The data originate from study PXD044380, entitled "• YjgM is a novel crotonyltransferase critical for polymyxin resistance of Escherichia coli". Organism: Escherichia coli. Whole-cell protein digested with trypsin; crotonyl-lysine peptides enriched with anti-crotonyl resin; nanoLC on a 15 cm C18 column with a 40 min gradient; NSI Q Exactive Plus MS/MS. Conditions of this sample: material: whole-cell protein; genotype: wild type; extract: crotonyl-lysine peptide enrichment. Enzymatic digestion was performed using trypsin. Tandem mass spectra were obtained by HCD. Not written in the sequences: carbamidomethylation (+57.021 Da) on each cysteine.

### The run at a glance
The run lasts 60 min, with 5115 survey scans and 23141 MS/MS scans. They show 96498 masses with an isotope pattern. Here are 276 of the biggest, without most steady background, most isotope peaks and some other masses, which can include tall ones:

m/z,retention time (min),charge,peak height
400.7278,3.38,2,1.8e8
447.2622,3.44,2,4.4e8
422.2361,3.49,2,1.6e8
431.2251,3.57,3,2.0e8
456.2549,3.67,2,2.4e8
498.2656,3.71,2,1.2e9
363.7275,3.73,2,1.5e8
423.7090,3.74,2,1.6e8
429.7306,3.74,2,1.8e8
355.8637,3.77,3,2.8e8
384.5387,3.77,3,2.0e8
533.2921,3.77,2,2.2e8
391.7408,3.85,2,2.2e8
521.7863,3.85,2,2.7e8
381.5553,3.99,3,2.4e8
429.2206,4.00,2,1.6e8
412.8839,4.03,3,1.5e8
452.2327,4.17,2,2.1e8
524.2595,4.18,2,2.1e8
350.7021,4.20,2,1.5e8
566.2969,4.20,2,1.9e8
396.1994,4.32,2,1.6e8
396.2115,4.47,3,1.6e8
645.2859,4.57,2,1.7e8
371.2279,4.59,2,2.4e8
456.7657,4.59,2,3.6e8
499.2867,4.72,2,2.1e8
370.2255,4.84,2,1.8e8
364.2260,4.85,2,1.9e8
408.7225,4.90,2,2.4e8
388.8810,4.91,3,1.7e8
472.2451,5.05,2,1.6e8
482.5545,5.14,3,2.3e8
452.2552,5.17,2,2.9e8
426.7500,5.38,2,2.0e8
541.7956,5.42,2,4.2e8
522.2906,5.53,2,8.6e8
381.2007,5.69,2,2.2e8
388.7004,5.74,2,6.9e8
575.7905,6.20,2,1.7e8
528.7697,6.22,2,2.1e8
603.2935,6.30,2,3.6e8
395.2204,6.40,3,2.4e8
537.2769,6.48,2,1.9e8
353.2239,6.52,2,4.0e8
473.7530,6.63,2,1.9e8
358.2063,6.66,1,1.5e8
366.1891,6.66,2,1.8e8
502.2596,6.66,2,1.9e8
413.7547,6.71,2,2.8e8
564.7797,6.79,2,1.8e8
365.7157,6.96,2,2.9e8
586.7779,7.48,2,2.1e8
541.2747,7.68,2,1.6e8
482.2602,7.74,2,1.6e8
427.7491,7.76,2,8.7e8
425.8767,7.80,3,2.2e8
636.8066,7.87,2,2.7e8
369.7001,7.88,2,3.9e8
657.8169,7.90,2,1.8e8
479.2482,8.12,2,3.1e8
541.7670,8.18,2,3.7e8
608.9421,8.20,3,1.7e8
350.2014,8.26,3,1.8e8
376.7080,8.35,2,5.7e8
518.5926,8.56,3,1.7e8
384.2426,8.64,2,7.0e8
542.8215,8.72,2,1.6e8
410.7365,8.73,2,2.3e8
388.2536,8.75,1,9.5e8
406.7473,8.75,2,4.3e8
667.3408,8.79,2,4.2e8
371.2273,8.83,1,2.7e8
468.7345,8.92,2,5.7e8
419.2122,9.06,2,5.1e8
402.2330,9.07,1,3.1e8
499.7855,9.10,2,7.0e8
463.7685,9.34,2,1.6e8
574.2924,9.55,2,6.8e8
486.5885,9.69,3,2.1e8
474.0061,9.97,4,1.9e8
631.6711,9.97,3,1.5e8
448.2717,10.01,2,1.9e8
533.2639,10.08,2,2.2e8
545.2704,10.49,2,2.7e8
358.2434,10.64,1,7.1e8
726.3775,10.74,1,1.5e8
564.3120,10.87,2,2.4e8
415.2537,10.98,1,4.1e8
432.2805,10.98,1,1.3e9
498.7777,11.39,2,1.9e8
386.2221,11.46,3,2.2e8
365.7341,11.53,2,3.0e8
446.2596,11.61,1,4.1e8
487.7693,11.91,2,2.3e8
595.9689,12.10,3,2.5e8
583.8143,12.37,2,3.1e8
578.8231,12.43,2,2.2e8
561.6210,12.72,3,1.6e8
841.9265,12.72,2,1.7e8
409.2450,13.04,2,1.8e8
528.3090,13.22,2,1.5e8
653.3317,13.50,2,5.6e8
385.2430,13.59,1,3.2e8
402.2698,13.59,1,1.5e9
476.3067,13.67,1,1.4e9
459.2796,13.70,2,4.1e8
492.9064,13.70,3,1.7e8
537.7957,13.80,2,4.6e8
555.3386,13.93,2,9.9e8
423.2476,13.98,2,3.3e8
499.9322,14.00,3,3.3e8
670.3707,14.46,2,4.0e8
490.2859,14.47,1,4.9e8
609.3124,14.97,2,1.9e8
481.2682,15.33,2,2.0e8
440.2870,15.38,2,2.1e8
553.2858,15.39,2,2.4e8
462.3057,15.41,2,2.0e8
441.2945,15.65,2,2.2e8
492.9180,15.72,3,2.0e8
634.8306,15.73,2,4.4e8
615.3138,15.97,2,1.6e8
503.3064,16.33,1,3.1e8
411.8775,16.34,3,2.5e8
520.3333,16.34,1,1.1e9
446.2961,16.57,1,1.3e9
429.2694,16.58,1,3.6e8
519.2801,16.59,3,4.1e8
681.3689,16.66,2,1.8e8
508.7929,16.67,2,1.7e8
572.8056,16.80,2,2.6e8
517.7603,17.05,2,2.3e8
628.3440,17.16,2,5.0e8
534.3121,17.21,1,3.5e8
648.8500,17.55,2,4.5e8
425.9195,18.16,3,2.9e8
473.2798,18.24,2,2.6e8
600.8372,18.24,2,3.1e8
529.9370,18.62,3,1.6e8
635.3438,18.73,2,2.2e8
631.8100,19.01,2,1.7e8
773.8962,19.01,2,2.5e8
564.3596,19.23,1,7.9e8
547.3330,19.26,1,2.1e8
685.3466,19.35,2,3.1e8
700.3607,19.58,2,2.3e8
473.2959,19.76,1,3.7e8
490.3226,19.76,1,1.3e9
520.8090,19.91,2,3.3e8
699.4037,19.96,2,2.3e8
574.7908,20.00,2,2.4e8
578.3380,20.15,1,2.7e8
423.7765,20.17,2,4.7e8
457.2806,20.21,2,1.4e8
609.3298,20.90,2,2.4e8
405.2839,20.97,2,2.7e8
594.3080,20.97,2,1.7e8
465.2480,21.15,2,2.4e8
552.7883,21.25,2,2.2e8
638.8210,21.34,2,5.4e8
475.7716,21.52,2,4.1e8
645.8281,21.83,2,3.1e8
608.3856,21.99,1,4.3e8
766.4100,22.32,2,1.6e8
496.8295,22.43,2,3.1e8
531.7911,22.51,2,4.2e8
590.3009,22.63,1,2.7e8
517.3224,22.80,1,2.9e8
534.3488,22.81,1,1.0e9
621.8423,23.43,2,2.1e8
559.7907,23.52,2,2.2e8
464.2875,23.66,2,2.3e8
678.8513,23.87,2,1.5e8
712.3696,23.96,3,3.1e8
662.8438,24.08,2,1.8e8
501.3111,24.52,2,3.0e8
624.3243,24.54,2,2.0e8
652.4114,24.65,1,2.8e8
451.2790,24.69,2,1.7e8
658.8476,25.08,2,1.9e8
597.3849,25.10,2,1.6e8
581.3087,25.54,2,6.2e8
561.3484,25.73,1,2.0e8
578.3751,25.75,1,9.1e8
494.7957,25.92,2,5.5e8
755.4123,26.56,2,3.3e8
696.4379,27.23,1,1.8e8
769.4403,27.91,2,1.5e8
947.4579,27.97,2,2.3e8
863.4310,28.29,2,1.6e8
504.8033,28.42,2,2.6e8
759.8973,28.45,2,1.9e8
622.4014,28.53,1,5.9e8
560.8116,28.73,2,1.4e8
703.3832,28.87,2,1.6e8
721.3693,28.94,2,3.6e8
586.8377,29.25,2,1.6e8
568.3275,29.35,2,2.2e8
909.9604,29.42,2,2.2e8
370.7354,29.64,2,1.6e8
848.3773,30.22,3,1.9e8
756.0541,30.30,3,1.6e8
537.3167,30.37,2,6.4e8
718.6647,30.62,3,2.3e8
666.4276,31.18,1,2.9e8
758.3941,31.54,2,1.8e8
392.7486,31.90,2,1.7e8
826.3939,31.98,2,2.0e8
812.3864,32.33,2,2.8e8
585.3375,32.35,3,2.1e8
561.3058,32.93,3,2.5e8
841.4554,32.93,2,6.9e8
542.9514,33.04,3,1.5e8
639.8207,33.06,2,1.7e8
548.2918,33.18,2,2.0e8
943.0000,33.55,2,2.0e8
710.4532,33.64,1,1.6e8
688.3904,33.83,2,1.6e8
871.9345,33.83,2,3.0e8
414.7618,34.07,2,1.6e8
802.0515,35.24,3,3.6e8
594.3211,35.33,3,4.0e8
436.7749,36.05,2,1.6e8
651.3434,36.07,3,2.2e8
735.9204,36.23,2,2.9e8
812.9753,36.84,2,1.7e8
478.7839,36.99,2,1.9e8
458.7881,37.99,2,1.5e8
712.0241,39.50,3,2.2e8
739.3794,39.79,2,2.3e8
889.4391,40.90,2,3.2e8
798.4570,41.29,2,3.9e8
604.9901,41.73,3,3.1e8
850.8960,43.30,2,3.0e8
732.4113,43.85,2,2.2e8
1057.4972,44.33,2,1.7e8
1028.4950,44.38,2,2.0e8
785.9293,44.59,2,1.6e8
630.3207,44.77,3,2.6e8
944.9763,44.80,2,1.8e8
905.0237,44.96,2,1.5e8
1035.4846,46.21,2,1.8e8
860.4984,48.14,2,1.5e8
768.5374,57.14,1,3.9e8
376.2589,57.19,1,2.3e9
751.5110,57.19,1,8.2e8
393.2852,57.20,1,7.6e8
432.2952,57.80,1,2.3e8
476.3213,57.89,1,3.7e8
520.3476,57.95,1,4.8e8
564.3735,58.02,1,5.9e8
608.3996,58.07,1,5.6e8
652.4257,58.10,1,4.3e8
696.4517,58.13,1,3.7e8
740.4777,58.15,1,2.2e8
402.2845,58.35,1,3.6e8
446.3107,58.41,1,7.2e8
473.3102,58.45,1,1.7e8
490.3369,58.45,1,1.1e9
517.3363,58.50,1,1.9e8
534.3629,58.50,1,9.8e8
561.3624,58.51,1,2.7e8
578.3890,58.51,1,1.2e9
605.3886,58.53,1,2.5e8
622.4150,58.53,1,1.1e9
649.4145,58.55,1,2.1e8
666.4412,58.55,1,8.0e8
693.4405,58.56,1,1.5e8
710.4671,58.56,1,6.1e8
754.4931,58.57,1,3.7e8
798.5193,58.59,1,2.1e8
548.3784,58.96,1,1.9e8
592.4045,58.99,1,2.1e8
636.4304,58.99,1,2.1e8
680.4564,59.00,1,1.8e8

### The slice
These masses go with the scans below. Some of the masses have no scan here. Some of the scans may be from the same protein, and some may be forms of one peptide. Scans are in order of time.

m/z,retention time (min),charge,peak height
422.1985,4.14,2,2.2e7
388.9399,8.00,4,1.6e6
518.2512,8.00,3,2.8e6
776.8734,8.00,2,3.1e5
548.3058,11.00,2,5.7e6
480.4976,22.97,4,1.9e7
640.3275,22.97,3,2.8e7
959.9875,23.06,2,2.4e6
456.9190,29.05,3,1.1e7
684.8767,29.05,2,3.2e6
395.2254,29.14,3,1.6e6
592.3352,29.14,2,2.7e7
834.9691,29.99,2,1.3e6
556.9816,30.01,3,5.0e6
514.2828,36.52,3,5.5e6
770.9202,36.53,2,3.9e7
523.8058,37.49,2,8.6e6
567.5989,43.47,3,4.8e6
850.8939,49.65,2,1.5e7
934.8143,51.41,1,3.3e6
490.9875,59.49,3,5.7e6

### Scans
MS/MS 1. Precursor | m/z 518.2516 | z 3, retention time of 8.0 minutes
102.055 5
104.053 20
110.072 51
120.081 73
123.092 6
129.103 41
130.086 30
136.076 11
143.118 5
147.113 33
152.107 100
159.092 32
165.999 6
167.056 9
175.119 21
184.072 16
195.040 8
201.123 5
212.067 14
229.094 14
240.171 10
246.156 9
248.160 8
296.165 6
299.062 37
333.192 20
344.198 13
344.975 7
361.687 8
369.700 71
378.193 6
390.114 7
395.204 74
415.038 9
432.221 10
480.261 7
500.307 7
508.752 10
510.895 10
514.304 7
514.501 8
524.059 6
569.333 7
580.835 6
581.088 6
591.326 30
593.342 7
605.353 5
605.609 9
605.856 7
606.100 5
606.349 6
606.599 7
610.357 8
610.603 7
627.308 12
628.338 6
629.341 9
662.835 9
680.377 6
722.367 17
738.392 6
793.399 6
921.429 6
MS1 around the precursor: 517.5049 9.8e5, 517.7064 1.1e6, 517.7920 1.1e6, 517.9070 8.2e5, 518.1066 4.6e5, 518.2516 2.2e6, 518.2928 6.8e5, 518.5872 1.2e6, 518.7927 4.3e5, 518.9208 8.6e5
Peak annotations:
147.113  y1
333.192  y2
480.261  y3
593.342  y4
680.377  y5
627.308  y11(2+)
662.835  y12(2+)
229.094  b2
129.103  y1-H2O
130.086  y1-NH3
212.067  b2-NH3
110.072  imm H
120.081  imm F
159.092  imm W
Hits:
* NNAGGHANHSLFWK - confident

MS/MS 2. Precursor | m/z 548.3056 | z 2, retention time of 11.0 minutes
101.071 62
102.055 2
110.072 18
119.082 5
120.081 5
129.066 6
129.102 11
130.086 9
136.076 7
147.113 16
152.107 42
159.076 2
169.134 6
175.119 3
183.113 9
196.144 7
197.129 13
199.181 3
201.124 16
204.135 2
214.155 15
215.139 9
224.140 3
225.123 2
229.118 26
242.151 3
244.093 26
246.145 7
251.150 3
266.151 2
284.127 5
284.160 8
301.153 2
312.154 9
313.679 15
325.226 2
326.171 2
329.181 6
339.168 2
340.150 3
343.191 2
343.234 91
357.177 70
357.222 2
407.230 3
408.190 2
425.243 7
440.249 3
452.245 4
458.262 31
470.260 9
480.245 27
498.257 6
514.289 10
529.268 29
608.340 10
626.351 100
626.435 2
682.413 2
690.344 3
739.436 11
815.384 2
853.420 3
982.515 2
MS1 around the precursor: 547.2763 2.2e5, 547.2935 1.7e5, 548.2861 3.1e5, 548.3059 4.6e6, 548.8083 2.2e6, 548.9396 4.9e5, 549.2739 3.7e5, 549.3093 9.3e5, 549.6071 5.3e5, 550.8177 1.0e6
Peak annotations:
147.113  y1
343.234  y2
458.262  y3
626.351  y5
313.679  y5(2+)
739.436  y6
982.515  y8
229.118  b2
357.177  b3
470.260  b4
129.102  y1-H2O
130.086  y1-NH3
325.226  y2-H2O
440.249  y3-H2O
608.340  y5-H2O
425.243  y7-H2O(2+)
339.168  b3-H2O
340.150  b3-NH3
201.124  a2
329.181  a3
214.155  QL-CO internal
242.151  QL internal
244.093  DQ internal
284.160  DK(+68.03)-CO internal
312.154  DK(+68.03) internal
480.245  PADK(+68.03) internal
101.071  imm Q
Hits:
* LDQLPADK(+68.03)K - confident

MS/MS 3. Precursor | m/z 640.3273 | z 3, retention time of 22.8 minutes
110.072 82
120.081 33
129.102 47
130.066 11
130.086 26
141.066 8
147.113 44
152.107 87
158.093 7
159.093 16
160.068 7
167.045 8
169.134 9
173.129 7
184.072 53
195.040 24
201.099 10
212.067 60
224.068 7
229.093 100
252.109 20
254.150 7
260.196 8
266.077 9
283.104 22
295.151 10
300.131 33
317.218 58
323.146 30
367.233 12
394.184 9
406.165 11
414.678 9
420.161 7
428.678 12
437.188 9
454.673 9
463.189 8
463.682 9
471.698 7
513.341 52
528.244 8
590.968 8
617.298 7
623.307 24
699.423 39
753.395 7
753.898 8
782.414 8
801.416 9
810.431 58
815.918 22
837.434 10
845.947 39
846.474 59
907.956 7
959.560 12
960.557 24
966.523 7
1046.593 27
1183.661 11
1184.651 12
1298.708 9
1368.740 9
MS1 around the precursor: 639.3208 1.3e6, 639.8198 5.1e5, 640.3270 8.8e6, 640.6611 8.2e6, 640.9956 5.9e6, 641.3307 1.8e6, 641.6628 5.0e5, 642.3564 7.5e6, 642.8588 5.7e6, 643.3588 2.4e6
Relative to scan 1, the neutral mass is about 366.23 Da heavier. Shared peaks include that scan's b2 and y1. Shifted by that mass, divided by the ion's charge: scan 1's y2 to 699.423 (y5 here), y3 to 846.474 (y6 here), y4 to 959.560 (y7 here), y5 to 1046.593 (y8 here), y11(2+) to 810.431 (y14(2+) here).
Peak annotations:
147.113  y1
260.196  y2
317.218  y3
513.341  y4
699.423  y5
846.474  y6
959.560  y7
1046.593  y8
1183.661  y9
1368.740  y11
753.395  y12(2+)
810.431  y14(2+)
845.947  y15(2+)
229.093  b2
300.131  b3
437.188  b9(2+)
129.102  y1-H2O
130.086  y1-NH3
801.416  y14-H2O(2+)
837.434  y15-NH3(2+)
212.067  b2-NH3
283.104  b3-NH3
428.678  b9-NH3(2+)
471.698  b10-H2O(2+)
528.244  b11-H2O(2+)
201.099  a2
252.109  NH internal
254.150  K(+68.03)G internal
323.146  HAN internal
367.233  K(+68.03)GL internal
110.072  imm H
120.081  imm F
159.093  imm W
753.898  y12(2+)+i
Hits:
* NNAGGHANHSLFWK(+68.03)GLK - confident

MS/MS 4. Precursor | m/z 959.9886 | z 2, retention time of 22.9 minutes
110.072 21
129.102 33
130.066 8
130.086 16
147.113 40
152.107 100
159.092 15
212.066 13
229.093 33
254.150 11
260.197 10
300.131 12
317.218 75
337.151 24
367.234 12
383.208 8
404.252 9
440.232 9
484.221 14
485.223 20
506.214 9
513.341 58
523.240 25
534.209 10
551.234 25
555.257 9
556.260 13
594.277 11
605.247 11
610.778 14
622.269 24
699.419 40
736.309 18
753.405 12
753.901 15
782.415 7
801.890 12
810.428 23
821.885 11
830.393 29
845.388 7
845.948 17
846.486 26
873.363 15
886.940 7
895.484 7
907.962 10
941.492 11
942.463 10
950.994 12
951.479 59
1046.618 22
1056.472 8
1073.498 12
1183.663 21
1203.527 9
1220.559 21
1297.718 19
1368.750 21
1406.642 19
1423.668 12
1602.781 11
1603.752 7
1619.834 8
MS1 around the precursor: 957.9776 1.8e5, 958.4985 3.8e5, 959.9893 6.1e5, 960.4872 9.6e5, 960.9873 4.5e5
Same neutral mass as scan 3, in a different charge state and at about the same time. Recurring here: scan 3's y4, y5, y6, y9, y11, y12(2+), y14(2+) and y15(2+).
Peak annotations:
147.113  y1
260.197  y2
317.218  y3
513.341  y4
699.419  y5
846.486  y6
1046.618  y8
1183.663  y9
1297.718  y10
1368.750  y11
753.405  y12(2+)
1619.834  y14
810.428  y14(2+)
845.948  y15(2+)
229.093  b2
300.131  b3
551.234  b6
622.269  b7
736.309  b8
873.363  b9
1073.498  b11
1220.559  b12
610.778  b12(2+)
1406.642  b13
1602.781  b14
801.890  b14(2+)
830.393  b15(2+)
886.940  b16(2+)
129.102  y1-H2O
130.086  y1-NH3
212.066  b2-NH3
534.209  b6-NH3
605.247  b7-NH3
1056.472  b11-NH3
1203.527  b12-NH3
821.885  b15-NH3(2+)
523.240  a6
594.277  a7
950.994  parent-H2O(2+)
951.479  parent-NH3(2+)
254.150  K(+68.03)G internal
367.234  K(+68.03)GL internal
383.208  WK(+68.03) internal
440.232  WK(+68.03)G internal
110.072  imm H
159.092  imm W
753.901  y12(2+)+i
Hits:
* NNAGGHANHSLFWK(+68.03)GLK - confident

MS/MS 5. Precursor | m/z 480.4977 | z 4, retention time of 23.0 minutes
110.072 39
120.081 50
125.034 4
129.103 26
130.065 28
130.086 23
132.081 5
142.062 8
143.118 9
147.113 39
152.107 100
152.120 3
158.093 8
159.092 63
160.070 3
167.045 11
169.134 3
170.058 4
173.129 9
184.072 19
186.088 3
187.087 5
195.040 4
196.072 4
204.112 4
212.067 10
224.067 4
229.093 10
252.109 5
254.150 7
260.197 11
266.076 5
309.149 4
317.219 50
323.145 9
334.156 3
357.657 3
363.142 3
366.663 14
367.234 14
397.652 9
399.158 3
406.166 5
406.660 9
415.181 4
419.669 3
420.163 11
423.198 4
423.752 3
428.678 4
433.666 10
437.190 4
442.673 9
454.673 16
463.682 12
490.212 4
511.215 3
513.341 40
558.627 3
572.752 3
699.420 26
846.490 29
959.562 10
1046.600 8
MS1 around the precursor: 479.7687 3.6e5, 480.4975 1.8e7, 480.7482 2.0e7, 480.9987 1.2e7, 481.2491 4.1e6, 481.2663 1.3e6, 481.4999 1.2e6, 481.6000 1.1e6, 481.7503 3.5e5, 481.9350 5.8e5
The same neutral mass as scan 4, in a different charge state and at about the same time. Recurring here: that scan's b2, y1, y2, y3, y4, y5, y6 and y8.
Peak annotations:
147.113  y1
260.197  y2
317.219  y3
513.341  y4
699.420  y5
846.490  y6
423.752  y6(2+)
1046.600  y8
229.093  b2
437.190  b9(2+)
129.103  y1-H2O
130.086  y1-NH3
212.067  b2-NH3
428.678  b9-NH3(2+)
158.093  NA-CO internal
186.088  NA internal
252.109  NH internal
254.150  K(+68.03)G internal
323.145  HAN internal
334.156  FW internal
367.234  K(+68.03)GL internal
110.072  imm H
120.081  imm F
159.092  imm W
Hits:
* NNAGGHANHSLFWK(+68.03)GLK - confident

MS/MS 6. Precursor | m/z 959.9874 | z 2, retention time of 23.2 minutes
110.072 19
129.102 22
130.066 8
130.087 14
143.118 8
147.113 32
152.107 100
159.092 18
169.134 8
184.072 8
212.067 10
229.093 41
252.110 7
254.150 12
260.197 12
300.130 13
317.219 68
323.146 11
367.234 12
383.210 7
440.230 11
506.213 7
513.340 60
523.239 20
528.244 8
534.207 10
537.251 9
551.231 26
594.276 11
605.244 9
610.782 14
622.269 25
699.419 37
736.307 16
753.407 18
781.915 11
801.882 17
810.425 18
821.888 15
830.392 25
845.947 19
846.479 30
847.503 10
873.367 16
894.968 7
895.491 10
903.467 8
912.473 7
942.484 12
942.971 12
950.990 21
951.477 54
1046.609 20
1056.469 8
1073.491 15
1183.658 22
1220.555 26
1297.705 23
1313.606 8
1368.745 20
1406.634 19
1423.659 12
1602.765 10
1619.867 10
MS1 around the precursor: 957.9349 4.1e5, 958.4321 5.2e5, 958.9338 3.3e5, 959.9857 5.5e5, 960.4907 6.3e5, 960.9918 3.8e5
Same neutral mass as scan 3, in a different charge state and at about the same time. Shared peaks include scan 3's y4, y5, y8, y9, y11, y12(2+), y14(2+) and y15(2+).
Peak annotations:
147.113  y1
260.197  y2
317.219  y3
513.340  y4
699.419  y5
1046.609  y8
1183.658  y9
1297.705  y10
1368.745  y11
753.407  y12(2+)
781.915  y13(2+)
810.425  y14(2+)
845.947  y15(2+)
229.093  b2
300.130  b3
551.231  b6
622.269  b7
736.307  b8
873.367  b9
1073.491  b11
537.251  b11(2+)
1220.555  b12
610.782  b12(2+)
1406.634  b13
1602.765  b14
801.882  b14(2+)
830.392  b15(2+)
129.102  y1-H2O
130.087  y1-NH3
212.067  b2-NH3
534.207  b6-NH3
605.244  b7-NH3
1056.469  b11-NH3
528.244  b11-H2O(2+)
523.239  a6
594.276  a7
950.990  parent-H2O(2+)
951.477  parent-NH3(2+)
252.110  NH internal
254.150  K(+68.03)G internal
323.146  HAN internal
367.234  K(+68.03)GL internal
383.210  WK(+68.03) internal
440.230  WK(+68.03)G internal
110.072  imm H
159.092  imm W
Hits:
* NNAGGHANHSLFWK(+68.03)GLK - confident

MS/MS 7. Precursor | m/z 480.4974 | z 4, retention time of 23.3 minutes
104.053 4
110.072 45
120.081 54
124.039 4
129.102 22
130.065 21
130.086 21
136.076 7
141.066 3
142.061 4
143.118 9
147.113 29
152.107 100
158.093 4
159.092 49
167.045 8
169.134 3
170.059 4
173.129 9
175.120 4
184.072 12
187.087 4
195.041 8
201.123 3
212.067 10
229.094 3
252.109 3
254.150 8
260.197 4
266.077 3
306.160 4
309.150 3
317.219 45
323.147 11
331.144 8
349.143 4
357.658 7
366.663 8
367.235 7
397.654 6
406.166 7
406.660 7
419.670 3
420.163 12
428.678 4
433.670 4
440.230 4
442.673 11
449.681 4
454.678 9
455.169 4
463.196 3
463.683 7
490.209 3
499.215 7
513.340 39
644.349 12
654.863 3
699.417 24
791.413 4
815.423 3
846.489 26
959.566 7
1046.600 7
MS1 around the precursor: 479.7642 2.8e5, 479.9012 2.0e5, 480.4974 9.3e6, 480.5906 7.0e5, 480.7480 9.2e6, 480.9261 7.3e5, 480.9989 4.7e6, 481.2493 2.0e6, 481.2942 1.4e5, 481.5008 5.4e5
Same neutral mass as scan 6, in a different charge state and at about the same time. The peaks in common include scan 6's b2, y1, y2, y3, y4, y5 and y8.
Peak annotations:
147.113  y1
260.197  y2
317.219  y3
513.340  y4
699.417  y5
846.489  y6
959.566  y7
1046.600  y8
229.094  b2
129.102  y1-H2O
130.086  y1-NH3
212.067  b2-NH3
428.678  b9-NH3(2+)
173.129  SL-CO internal
201.123  SL internal
252.109  NH internal
254.150  K(+68.03)G internal
323.147  HAN internal
367.235  K(+68.03)GL internal
440.230  WK(+68.03)G internal
110.072  imm H
120.081  imm F
159.092  imm W
Hits:
* NNAGGHANHSLFWK(+68.03)GLK - confident

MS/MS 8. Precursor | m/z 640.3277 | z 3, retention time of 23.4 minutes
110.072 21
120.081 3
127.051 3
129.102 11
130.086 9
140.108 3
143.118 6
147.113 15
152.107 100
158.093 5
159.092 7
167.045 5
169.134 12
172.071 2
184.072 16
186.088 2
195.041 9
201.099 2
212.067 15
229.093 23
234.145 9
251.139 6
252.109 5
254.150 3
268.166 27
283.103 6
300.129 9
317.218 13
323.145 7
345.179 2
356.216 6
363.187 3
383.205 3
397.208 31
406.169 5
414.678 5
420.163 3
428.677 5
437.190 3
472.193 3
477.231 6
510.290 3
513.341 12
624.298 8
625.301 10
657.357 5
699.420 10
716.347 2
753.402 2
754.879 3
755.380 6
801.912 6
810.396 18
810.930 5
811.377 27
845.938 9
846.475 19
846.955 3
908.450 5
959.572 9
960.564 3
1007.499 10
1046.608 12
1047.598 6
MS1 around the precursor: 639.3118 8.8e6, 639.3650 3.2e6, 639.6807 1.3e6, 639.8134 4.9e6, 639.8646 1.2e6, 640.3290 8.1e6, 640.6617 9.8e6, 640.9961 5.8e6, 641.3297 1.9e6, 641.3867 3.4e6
Same neutral mass as scan 5, in a different charge state and at about the same time. Recurring here: that scan's b2, b9(2+), y1, y3, y4, y5 and y8.
Peak annotations:
147.113  y1
317.218  y3
513.341  y4
699.420  y5
959.572  y7
1046.608  y8
753.402  y12(2+)
845.938  y15(2+)
229.093  b2
300.129  b3
437.190  b9(2+)
129.102  y1-H2O
130.086  y1-NH3
801.912  y14-NH3(2+)
212.067  b2-NH3
283.103  b3-NH3
428.677  b9-NH3(2+)
472.193  b10-NH3(2+)
201.099  a2
186.088  AGG internal
252.109  GGH internal
323.145  HAN internal
110.072  imm H
120.081  imm F
159.092  imm W
Hits:
* NNAGGHANHSLFWK(+68.03)GLK - confident

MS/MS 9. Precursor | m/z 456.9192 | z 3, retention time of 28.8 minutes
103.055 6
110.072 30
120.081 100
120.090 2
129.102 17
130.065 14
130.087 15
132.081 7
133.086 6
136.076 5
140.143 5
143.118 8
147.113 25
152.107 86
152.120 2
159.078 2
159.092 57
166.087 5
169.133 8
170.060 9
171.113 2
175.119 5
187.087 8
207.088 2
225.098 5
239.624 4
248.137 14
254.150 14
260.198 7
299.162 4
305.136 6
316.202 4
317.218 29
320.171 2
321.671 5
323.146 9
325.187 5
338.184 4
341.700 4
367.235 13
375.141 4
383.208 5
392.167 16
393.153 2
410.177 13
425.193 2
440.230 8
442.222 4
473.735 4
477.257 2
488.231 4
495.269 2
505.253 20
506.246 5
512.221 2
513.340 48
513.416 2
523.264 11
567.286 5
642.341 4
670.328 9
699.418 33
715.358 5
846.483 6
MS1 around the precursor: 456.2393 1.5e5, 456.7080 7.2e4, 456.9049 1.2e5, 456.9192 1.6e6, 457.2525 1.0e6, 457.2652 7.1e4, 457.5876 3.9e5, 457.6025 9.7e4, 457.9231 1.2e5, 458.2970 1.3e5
Against scan 3, this peptide measures about 550.22 Da lighter. The peaks in common include scan 3's y1, y2, y3, y4, y5 and y6.
Peak annotations:
147.113  y1
260.198  y2
317.218  y3
513.340  y4
699.418  y5
846.483  y6
323.146  b3
410.177  b4
523.264  b5
670.328  b6
129.102  y1-H2O
130.087  y1-NH3
341.700  y5-NH3(2+)
305.136  b3-H2O
392.167  b4-H2O
393.153  b4-NH3
505.253  b5-H2O
495.269  a5
143.118  GL-CO internal
171.113  GL internal
207.088  HS-H2O internal
225.098  HS internal
254.150  K(+68.03)G internal
320.171  HSL-H2O internal
338.184  HSL internal
367.235  K(+68.03)GL internal
383.208  WK(+68.03) internal
440.230  WK(+68.03)G internal
110.072  imm H
120.081  imm F
159.092  imm W
Hits:
* ANHSLFWK(+68.03)GLK - probable

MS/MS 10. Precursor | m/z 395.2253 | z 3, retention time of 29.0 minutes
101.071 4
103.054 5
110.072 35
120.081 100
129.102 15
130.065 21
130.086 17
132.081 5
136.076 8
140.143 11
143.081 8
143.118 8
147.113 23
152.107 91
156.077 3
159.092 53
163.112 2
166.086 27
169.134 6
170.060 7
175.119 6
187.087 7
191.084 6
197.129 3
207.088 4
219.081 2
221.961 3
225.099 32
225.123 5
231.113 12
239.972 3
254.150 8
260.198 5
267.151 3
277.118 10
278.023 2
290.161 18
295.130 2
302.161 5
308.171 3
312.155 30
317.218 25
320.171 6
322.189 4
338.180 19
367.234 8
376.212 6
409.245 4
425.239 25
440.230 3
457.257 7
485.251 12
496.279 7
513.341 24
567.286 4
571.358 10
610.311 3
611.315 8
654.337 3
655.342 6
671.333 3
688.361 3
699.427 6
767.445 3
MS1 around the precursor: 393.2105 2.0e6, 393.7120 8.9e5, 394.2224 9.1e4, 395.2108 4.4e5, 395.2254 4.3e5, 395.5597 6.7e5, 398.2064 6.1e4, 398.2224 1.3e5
Against scan 9, the neutral mass is about 185.08 Da lighter. Recurring here: that scan's y1, y2, y3, y4 and y5. Shifted by that mass: scan 9's b4 to 225.099 (b2 here), b5 to 338.180 (b3 here), b6 to 485.251 (b4 here).
Peak annotations:
147.113  y1
260.198  y2
317.218  y3
513.341  y4
699.427  y5
225.099  b2
338.180  b3
485.251  b4
671.333  b5
129.102  y1-H2O
130.086  y1-NH3
207.088  b2-H2O
320.171  b3-H2O
457.257  a4
254.150  K(+68.03)G internal
367.234  K(+68.03)GL internal
440.230  WK(+68.03)G internal
110.072  imm H
120.081  imm F
159.092  imm W
Hits:
* HSLFWK(+68.03)GLK - probable

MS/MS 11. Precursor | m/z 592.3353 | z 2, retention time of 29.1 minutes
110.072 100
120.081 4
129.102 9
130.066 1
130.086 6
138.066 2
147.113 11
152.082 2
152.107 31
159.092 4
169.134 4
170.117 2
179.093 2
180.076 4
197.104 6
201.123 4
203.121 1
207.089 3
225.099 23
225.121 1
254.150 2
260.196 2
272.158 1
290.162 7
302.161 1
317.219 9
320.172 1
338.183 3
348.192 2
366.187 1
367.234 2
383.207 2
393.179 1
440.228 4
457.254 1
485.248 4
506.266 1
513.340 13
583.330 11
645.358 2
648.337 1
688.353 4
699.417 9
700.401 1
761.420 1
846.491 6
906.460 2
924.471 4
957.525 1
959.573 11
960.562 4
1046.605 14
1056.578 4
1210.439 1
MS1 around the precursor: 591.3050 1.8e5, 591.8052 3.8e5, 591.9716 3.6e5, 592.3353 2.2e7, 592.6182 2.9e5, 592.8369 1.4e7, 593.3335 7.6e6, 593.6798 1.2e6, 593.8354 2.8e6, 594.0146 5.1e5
Same neutral mass as scan 10, at another charge and at about the same time. Shared peaks include scan 10's b2, b3, b4, y1, y2, y3, y4 and y5.
Peak annotations:
147.113  y1
260.196  y2
317.219  y3
513.340  y4
699.417  y5
846.491  y6
959.573  y7
1046.605  y8
225.099  b2
338.183  b3
485.248  b4
924.471  b7
129.102  y1-H2O
130.086  y1-NH3
207.089  b2-H2O
320.172  b3-H2O
906.460  b7-H2O
197.104  a2
457.254  a4
583.330  parent-H2O(2+)
201.123  SL internal
254.150  K(+68.03)G internal
348.192  SLF internal
367.234  K(+68.03)GL internal
383.207  WK(+68.03) internal
440.228  WK(+68.03)G internal
110.072  imm H
120.081  imm F
159.092  imm W
Hits:
* HSLFWK(+68.03)GLK - probable

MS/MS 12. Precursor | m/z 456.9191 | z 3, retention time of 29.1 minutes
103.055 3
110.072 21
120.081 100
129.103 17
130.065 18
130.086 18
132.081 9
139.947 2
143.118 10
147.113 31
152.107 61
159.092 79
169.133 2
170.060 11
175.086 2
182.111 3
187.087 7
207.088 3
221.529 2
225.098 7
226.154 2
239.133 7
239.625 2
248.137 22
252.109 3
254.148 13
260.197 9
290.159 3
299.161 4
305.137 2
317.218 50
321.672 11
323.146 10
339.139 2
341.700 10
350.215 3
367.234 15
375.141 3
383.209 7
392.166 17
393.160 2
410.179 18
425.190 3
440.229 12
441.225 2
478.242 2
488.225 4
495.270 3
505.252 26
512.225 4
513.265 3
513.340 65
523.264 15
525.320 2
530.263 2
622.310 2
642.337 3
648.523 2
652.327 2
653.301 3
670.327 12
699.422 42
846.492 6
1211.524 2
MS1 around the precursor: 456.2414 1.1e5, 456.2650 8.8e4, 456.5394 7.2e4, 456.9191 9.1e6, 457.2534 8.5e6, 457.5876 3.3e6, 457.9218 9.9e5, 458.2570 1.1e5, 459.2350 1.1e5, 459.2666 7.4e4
Same precursor as scan 9 and at about the same time. Recurring here: scan 9's b5, b6, y1, y2, y3, y4, y5 and y6.
Peak annotations:
147.113  y1
260.197  y2
317.218  y3
513.340  y4
699.422  y5
350.215  y5(2+)
846.492  y6
323.146  b3
410.179  b4
523.264  b5
670.327  b6
129.103  y1-H2O
130.086  y1-NH3
341.700  y5-NH3(2+)
305.137  b3-H2O
392.166  b4-H2O
505.252  b5-H2O
652.327  b6-H2O
653.301  b6-NH3
495.270  a5
642.337  a6
207.088  HS-H2O internal
225.098  HS internal
226.154  K(+68.03)G-CO internal
252.109  NH internal
254.148  K(+68.03)G internal
339.139  NHS internal
367.234  K(+68.03)GL internal
383.209  WK(+68.03) internal
440.229  WK(+68.03)G internal
110.072  imm H
120.081  imm F
159.092  imm W
Hits:
* ANHSLFWK(+68.03)GLK - probable

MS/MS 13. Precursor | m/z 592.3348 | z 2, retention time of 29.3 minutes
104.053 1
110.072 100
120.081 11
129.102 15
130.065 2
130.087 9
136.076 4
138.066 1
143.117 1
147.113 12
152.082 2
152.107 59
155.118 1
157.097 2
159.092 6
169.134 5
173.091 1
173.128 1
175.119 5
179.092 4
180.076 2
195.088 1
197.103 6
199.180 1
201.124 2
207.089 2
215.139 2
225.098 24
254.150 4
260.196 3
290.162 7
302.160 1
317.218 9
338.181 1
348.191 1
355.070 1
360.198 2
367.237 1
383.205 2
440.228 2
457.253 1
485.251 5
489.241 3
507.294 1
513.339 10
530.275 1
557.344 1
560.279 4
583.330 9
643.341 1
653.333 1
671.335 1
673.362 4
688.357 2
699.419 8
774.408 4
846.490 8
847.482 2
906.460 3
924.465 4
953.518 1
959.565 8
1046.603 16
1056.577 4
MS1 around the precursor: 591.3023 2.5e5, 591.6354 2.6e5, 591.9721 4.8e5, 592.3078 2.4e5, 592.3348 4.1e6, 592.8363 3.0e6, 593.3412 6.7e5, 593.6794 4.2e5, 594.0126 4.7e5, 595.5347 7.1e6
The same neutral mass as scan 10, at another charge and at about the same time. The peaks in common include scan 10's b3, b4, b5, y1, y2, y3, y4 and y5.
Peak annotations:
147.113  y1
260.196  y2
317.218  y3
513.339  y4
699.419  y5
846.490  y6
959.565  y7
1046.603  y8
225.098  b2
338.181  b3
485.251  b4
671.335  b5
924.465  b7
129.102  y1-H2O
130.087  y1-NH3
207.089  b2-H2O
906.460  b7-H2O
197.103  a2
457.253  a4
583.330  parent-H2O(2+)
173.128  SL-CO internal
201.124  SL internal
254.150  K(+68.03)G internal
348.191  SLF internal
367.237  K(+68.03)GL internal
383.205  WK(+68.03) internal
440.228  WK(+68.03)G internal
530.275  FWK(+68.03) internal
110.072  imm H
120.081  imm F
159.092  imm W
Hits:
* HSLFWK(+68.03)GLK - probable

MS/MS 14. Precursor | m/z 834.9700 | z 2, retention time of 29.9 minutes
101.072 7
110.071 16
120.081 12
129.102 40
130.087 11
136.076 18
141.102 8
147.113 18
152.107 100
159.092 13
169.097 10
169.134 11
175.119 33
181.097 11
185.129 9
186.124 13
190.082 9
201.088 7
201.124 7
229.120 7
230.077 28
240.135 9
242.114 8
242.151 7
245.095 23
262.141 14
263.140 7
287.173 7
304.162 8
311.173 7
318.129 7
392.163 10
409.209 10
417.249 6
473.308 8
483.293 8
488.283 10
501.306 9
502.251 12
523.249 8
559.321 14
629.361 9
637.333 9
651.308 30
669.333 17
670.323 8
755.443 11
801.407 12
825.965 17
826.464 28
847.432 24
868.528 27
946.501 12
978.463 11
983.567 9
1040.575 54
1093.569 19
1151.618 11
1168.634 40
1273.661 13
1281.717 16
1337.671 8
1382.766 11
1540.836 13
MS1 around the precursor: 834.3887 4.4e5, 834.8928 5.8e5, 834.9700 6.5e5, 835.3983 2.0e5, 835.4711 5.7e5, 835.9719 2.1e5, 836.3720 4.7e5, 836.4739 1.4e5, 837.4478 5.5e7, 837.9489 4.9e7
Peak annotations:
175.119  y1
304.162  y2
417.249  y3
488.283  y4
559.321  y5
755.443  y6
868.528  y7
1040.575  y9
1168.634  y10
1281.717  y11
1382.766  y12
1540.836  y14
186.124  b2
287.173  b3
501.306  b5
629.361  b6
801.407  b8
1151.618  y10-NH3
169.097  b2-NH3
483.293  b5-H2O
473.308  a5
825.965  parent-H2O(2+)
826.464  parent-NH3(2+)
101.072  imm Q
Hits:
* KGTTLQGDLK(+68.03)AAIER - confident

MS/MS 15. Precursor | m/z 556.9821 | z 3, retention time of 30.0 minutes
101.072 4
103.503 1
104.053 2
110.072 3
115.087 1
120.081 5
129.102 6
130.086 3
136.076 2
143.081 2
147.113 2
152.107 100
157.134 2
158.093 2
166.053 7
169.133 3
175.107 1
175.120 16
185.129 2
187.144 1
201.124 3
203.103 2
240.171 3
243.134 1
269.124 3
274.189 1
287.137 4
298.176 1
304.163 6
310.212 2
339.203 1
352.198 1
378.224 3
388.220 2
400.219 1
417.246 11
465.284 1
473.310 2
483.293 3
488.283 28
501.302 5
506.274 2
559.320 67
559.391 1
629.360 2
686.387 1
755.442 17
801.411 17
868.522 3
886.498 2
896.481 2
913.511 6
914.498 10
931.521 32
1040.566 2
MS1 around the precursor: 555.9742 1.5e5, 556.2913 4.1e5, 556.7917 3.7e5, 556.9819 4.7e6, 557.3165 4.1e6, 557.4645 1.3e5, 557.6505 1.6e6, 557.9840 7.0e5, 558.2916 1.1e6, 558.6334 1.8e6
The same neutral mass as scan 14, at another charge and at about the same time. Shared peaks include that scan's y1, y2, y3, y4, y5, y6, y7 and y9.
Peak annotations:
175.120  y1
304.163  y2
417.246  y3
488.283  y4
559.320  y5
755.442  y6
378.224  y6(2+)
868.522  y7
1040.566  y9
388.220  b4
501.302  b5
629.360  b6
686.387  b7
801.411  b8
914.498  b9
158.093  y1-NH3
287.137  y2-NH3
400.219  y3-NH3
483.293  b5-H2O
896.481  b9-H2O
473.310  a5
886.498  a9
115.087  AA-CO internal
143.081  AA internal
157.134  AI-CO internal
175.107  TT-CO internal
185.129  AI internal
203.103  TT internal
243.134  IE internal
310.212  LK(+68.03) internal
339.203  K(+68.03)AA internal
101.072  imm Q
Hits:
* KGTTLQGDLK(+68.03)AAIER - confident

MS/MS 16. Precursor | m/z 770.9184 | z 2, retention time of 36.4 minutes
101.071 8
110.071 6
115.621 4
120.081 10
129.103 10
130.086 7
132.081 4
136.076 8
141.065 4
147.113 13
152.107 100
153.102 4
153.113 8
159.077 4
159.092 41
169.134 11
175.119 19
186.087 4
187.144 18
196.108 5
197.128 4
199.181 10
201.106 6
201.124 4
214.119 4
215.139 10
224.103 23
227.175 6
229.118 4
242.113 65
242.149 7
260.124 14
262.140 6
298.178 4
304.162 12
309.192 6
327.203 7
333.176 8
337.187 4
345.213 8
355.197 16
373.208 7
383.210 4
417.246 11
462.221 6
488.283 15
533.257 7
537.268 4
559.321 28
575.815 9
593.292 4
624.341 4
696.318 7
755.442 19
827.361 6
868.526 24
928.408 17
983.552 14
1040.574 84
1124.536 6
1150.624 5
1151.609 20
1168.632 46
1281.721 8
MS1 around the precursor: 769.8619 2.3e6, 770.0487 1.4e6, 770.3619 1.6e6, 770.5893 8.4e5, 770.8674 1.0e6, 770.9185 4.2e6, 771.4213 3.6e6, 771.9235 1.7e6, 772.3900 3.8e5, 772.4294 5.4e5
Relative to scan 15, this peptide measures about 128.10 Da lighter. The peaks in common include scan 15's y1, y2, y3, y4, y5, y6, y7 and y9. Shifted by that mass: that scan's b4 to 260.124 (b3 here), b5 to 373.208 (b4 here).
Peak annotations:
175.119  y1
304.162  y2
417.246  y3
488.283  y4
559.321  y5
755.442  y6
868.526  y7
983.552  y8
1040.574  y9
1168.632  y10
1281.721  y11
159.077  b2
260.124  b3
373.208  b4
1150.624  y10-H2O
1151.609  y10-NH3
575.815  y10-H2O(2+)
141.065  b2-H2O
242.113  b3-H2O
355.197  b4-H2O
345.213  a4
186.087  QG internal
187.144  TL-CO internal
197.128  TL-H2O internal
201.124  DL-CO internal
215.139  TL internal
229.118  DL internal
242.149  LQ internal
101.071  imm Q
Hits:
* GTTLQGDLK(+68.03)AAIER - confident

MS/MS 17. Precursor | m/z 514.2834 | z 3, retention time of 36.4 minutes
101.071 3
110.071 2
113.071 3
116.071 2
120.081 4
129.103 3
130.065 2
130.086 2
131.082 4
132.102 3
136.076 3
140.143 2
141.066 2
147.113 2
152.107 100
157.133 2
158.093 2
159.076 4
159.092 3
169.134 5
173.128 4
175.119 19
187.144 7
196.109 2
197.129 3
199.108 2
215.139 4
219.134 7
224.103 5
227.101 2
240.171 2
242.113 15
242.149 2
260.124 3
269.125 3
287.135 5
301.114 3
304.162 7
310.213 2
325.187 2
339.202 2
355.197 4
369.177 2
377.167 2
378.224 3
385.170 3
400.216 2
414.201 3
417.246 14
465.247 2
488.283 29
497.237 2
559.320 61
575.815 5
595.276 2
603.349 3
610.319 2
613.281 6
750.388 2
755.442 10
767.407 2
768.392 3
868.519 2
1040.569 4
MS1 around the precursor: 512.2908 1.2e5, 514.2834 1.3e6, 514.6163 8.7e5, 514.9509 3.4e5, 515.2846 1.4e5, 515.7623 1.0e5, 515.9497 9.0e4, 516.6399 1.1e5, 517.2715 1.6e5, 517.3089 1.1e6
The same neutral mass as scan 16, at another charge and at about the same time. Recurring here: that scan's y1, y2, y3, y4, y5, y6, y7 and y9.
Peak annotations:
175.119  y1
304.162  y2
417.246  y3
488.283  y4
559.320  y5
755.442  y6
378.224  y6(2+)
868.519  y7
1040.569  y9
159.076  b2
260.124  b3
158.093  y1-NH3
287.135  y2-NH3
400.216  y3-NH3
575.815  y10-H2O(2+)
141.066  b2-H2O
242.113  b3-H2O
355.197  b4-H2O
768.392  b8-H2O
131.082  a2
187.144  TL-CO internal
197.129  TL-H2O internal
215.139  TL internal
242.149  LQ internal
301.114  QGD internal
310.213  LK(+68.03) internal
339.202  K(+68.03)AA internal
414.201  LQGD internal
101.071  imm Q
Hits:
* GTTLQGDLK(+68.03)AAIER - confident

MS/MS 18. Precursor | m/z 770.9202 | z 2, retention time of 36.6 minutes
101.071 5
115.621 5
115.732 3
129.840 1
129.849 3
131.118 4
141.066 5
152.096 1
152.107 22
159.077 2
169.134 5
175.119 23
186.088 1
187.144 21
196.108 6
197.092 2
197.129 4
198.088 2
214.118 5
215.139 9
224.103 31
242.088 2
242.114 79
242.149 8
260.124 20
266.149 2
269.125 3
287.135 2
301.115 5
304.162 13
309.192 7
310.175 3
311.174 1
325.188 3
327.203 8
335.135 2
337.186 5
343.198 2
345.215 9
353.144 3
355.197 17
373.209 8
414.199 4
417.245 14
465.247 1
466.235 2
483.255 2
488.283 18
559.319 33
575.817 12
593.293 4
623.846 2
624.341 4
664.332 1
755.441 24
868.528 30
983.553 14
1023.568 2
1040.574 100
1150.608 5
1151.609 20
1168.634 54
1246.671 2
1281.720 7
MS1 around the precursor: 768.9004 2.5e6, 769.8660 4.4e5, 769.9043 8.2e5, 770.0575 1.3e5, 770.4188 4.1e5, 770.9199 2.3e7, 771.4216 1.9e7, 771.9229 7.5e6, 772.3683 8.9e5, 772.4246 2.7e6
Same neutral mass as scan 17, in a different charge state and at about the same time. The peaks in common include scan 17's y1, y2, y3, y4, y5, y6, y7 and y9.
Peak annotations:
175.119  y1
304.162  y2
417.245  y3
488.283  y4
559.319  y5
755.441  y6
868.528  y7
983.553  y8
1040.574  y9
1168.634  y10
1281.720  y11
159.077  b2
260.124  b3
373.209  b4
287.135  y2-NH3
1151.609  y10-NH3
575.817  y10-H2O(2+)
141.066  b2-H2O
242.114  b3-H2O
355.197  b4-H2O
483.255  b5-H2O
345.215  a4
186.088  QG internal
187.144  TL-CO internal
197.129  TL-H2O internal
215.139  TL internal
242.149  LQ internal
301.115  QGD internal
325.188  TLQ-H2O internal
343.198  TLQ internal
414.199  LQGD internal
101.071  imm Q
Hits:
* GTTLQGDLK(+68.03)AAIER - confident

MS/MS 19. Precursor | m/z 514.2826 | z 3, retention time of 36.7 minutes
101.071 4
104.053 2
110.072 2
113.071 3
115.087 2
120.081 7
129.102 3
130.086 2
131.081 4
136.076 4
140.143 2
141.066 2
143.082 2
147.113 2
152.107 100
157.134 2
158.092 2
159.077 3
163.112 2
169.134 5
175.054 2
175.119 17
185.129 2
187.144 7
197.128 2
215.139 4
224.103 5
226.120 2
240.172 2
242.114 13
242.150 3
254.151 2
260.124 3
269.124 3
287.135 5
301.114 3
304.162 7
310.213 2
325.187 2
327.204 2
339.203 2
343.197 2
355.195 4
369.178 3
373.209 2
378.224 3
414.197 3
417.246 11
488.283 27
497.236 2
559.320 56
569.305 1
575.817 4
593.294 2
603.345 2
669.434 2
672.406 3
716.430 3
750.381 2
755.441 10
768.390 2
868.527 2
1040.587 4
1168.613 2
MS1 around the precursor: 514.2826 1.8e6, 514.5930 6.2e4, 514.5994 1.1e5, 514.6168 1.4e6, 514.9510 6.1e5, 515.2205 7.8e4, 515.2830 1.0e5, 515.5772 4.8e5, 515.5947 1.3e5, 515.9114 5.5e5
The same neutral mass as scan 18, in a different charge state and at about the same time. The peaks in common include scan 18's b4, y1, y2, y3, y4, y5, y6 and y7.
Peak annotations:
175.119  y1
304.162  y2
417.246  y3
488.283  y4
559.320  y5
755.441  y6
378.224  y6(2+)
868.527  y7
159.077  b2
260.124  b3
373.209  b4
158.092  y1-NH3
287.135  y2-NH3
575.817  y10-H2O(2+)
141.066  b2-H2O
242.114  b3-H2O
355.195  b4-H2O
768.390  b8-H2O
131.081  a2
115.087  AA-CO internal
143.082  AA internal
157.134  AI-CO internal
185.129  AI internal
187.144  TL-CO internal
197.128  TL-H2O internal
215.139  TL internal
242.150  LQ internal
301.114  QGD internal
310.213  LK(+68.03) internal
325.187  TLQ-H2O internal
339.203  K(+68.03)AA internal
343.197  TLQ internal
414.197  LQGD internal
101.071  imm Q
Hits:
* GTTLQGDLK(+68.03)AAIER - confident

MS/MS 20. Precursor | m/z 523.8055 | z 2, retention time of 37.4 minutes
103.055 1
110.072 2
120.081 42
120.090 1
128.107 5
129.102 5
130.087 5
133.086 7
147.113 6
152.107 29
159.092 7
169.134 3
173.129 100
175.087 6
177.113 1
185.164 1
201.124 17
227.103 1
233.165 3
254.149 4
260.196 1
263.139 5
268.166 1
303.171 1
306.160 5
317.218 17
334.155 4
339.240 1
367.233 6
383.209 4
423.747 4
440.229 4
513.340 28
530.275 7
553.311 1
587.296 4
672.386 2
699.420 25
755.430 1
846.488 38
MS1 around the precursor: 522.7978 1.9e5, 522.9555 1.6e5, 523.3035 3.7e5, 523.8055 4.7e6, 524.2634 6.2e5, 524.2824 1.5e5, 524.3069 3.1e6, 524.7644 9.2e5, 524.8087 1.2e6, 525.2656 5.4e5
Relative to scan 10, this peptide measures about 137.06 Da lighter. Shared peaks include scan 10's y1, y2, y3, y4 and y5. Moved by the same mass: that scan's b3 to 201.124 (b2 here).
Peak annotations:
147.113  y1
260.196  y2
317.218  y3
513.340  y4
699.420  y5
846.488  y6
423.747  y6(2+)
201.124  b2
129.102  y1-H2O
130.087  y1-NH3
173.129  a2
254.149  K(+68.03)G internal
306.160  FW-CO internal
334.155  FW internal
367.233  K(+68.03)GL internal
383.209  WK(+68.03) internal
440.229  WK(+68.03)G internal
530.275  FWK(+68.03) internal
553.311  WK(+68.03)GL internal
587.296  FWK(+68.03)G internal
120.081  imm F
159.092  imm W
Hits:
* SLFWK(+68.03)GLK - probable

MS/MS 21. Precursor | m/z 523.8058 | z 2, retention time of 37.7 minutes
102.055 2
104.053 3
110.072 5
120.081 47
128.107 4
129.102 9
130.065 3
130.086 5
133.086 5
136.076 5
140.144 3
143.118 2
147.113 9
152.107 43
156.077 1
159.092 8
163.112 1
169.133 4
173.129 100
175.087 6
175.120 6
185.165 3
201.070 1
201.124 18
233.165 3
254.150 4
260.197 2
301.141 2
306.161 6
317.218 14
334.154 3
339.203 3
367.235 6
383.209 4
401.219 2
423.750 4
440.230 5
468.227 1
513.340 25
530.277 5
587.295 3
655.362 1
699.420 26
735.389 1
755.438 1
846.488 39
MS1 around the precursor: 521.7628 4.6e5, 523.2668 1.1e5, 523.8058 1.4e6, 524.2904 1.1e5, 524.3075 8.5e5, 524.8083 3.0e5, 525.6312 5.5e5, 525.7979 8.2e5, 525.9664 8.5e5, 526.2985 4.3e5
The same precursor as scan 20 and at about the same time. The peaks in common include that scan's b2, y1, y2, y3, y4, y5, y6 and y6(2+).
Peak annotations:
147.113  y1
260.197  y2
317.218  y3
513.340  y4
699.420  y5
846.488  y6
423.750  y6(2+)
201.124  b2
129.102  y1-H2O
130.086  y1-NH3
173.129  a2
254.150  K(+68.03)G internal
306.161  FW-CO internal
334.154  FW internal
367.235  K(+68.03)GL internal
383.209  WK(+68.03) internal
440.230  WK(+68.03)G internal
530.277  FWK(+68.03) internal
587.295  FWK(+68.03)G internal
120.081  imm F
159.092  imm W
Hits:
* SLFWK(+68.03)GLK - probable

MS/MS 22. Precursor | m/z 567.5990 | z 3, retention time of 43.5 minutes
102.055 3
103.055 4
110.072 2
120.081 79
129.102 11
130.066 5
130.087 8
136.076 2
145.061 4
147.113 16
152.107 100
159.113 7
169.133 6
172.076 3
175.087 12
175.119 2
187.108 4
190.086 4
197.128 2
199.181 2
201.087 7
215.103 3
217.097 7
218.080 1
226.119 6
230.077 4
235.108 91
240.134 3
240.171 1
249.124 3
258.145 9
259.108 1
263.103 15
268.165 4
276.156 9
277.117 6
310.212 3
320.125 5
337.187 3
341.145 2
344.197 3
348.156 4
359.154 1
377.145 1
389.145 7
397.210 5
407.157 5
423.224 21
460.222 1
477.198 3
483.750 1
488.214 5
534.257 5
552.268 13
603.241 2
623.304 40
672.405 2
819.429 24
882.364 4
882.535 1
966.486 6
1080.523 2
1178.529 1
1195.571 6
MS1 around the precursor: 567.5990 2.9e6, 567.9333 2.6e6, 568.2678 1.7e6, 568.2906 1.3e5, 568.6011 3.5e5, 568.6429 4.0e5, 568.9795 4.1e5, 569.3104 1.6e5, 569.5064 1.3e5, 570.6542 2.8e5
Peak annotations:
147.113  y1
276.156  y2
423.224  y3
552.268  y4
623.304  y5
819.429  y6
966.486  y7
483.750  y7(2+)
1195.571  y9
263.103  b2
320.125  b3
407.157  b4
882.364  b8
129.102  y1-H2O
130.087  y1-NH3
258.145  y2-H2O
534.257  y4-H2O
1178.529  y9-NH3
389.145  b4-H2O
488.214  b5-H2O
603.241  b6-H2O
235.108  a2
145.061  GS internal
159.113  SV-CO internal
187.108  SV internal
201.087  AE internal
215.103  VD internal
230.077  DN internal
240.171  K(+68.03)A-CO internal
249.124  EF-CO internal
259.108  EF-H2O internal
268.165  K(+68.03)A internal
277.117  EF internal
344.197  FK(+68.03) internal
348.156  AEF internal
359.154  GSVD internal
377.145  DNF internal
397.210  K(+68.03)AE internal
477.198  AEFE internal
102.055  imm E
120.081  imm F
Hits:
* DFGSVDNFK(+68.03)AEFEK - confident

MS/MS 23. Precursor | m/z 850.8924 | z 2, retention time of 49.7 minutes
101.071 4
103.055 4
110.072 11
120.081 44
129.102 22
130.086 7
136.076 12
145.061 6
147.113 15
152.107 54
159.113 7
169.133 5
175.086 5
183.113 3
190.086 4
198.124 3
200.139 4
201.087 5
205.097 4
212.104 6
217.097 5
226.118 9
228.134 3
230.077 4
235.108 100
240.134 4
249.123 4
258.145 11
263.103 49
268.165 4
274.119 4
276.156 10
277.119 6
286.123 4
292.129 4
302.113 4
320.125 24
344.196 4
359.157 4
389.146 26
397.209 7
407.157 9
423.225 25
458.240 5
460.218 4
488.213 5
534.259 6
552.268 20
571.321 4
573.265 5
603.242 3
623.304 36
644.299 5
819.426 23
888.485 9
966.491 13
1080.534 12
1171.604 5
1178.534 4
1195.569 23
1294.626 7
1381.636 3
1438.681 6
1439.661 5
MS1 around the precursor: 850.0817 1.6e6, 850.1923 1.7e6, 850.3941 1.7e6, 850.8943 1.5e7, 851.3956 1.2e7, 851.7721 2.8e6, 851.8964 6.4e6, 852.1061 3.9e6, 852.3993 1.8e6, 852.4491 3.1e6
The same neutral mass as scan 22, in a different charge state, but 6 min later. The peaks in common include scan 22's y1, y2, y3, y4, y5, y6, y7 and y9.
Peak annotations:
147.113  y1
276.156  y2
423.225  y3
552.268  y4
623.304  y5
819.426  y6
966.491  y7
1080.534  y8
1195.569  y9
1294.626  y10
1438.681  y12
263.103  b2
320.125  b3
407.157  b4
129.102  y1-H2O
130.086  y1-NH3
258.145  y2-H2O
534.259  y4-H2O
1178.534  y9-NH3
302.113  b3-H2O
389.146  b4-H2O
488.213  b5-H2O
603.242  b6-H2O
235.108  a2
292.129  a3
145.061  GS internal
201.087  AE internal
205.097  FG internal
230.077  DN internal
249.123  EF-CO internal
268.165  K(+68.03)A internal
277.119  EF internal
344.196  FK(+68.03) internal
359.157  GSVD internal
397.209  K(+68.03)AE internal
458.240  NFK(+68.03) internal
573.265  DNFK(+68.03) internal
120.081  imm F
Hits:
* DFGSVDNFK(+68.03)AEFEK - confident

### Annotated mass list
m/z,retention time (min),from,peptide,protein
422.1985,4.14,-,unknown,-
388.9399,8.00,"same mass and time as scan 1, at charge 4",NNAGGHANHSLFWK,sodA
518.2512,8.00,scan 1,NNAGGHANHSLFWK,sodA
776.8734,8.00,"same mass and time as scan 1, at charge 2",NNAGGHANHSLFWK,sodA
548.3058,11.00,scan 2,LDQLPADK(+68.03)K,sodA
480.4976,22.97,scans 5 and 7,NNAGGHANHSLFWK(+68.03)GLK,sodA
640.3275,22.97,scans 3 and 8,NNAGGHANHSLFWK(+68.03)GLK,sodA
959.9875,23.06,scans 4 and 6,NNAGGHANHSLFWK(+68.03)GLK,sodA
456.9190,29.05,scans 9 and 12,ANHSLFWK(+68.03)GLK,sodA
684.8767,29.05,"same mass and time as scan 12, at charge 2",ANHSLFWK(+68.03)GLK,sodA
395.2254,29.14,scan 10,HSLFWK(+68.03)GLK,sodA
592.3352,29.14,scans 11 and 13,HSLFWK(+68.03)GLK,sodA
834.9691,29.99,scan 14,KGTTLQGDLK(+68.03)AAIER,sodA
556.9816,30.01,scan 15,KGTTLQGDLK(+68.03)AAIER,sodA
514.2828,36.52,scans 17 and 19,GTTLQGDLK(+68.03)AAIER,sodA
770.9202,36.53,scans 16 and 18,GTTLQGDLK(+68.03)AAIER,sodA
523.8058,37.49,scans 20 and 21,SLFWK(+68.03)GLK,sodA
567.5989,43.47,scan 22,DFGSVDNFK(+68.03)AEFEK,sodA
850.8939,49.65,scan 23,DFGSVDNFK(+68.03)AEFEK,sodA
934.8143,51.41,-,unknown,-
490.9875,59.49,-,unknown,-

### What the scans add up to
- Scans 1, 2, 3, 4, 5, 6, 7, 8, 9, 10, 11, 12, 13, 14, 15, 16, 17, 18, 19, 20, 21, 22 and 23: 9 peptides of Superoxide dismutase [Mn] (sodA, P66828). These scans cover residues 61-69 and 74-119 of its 206 residues.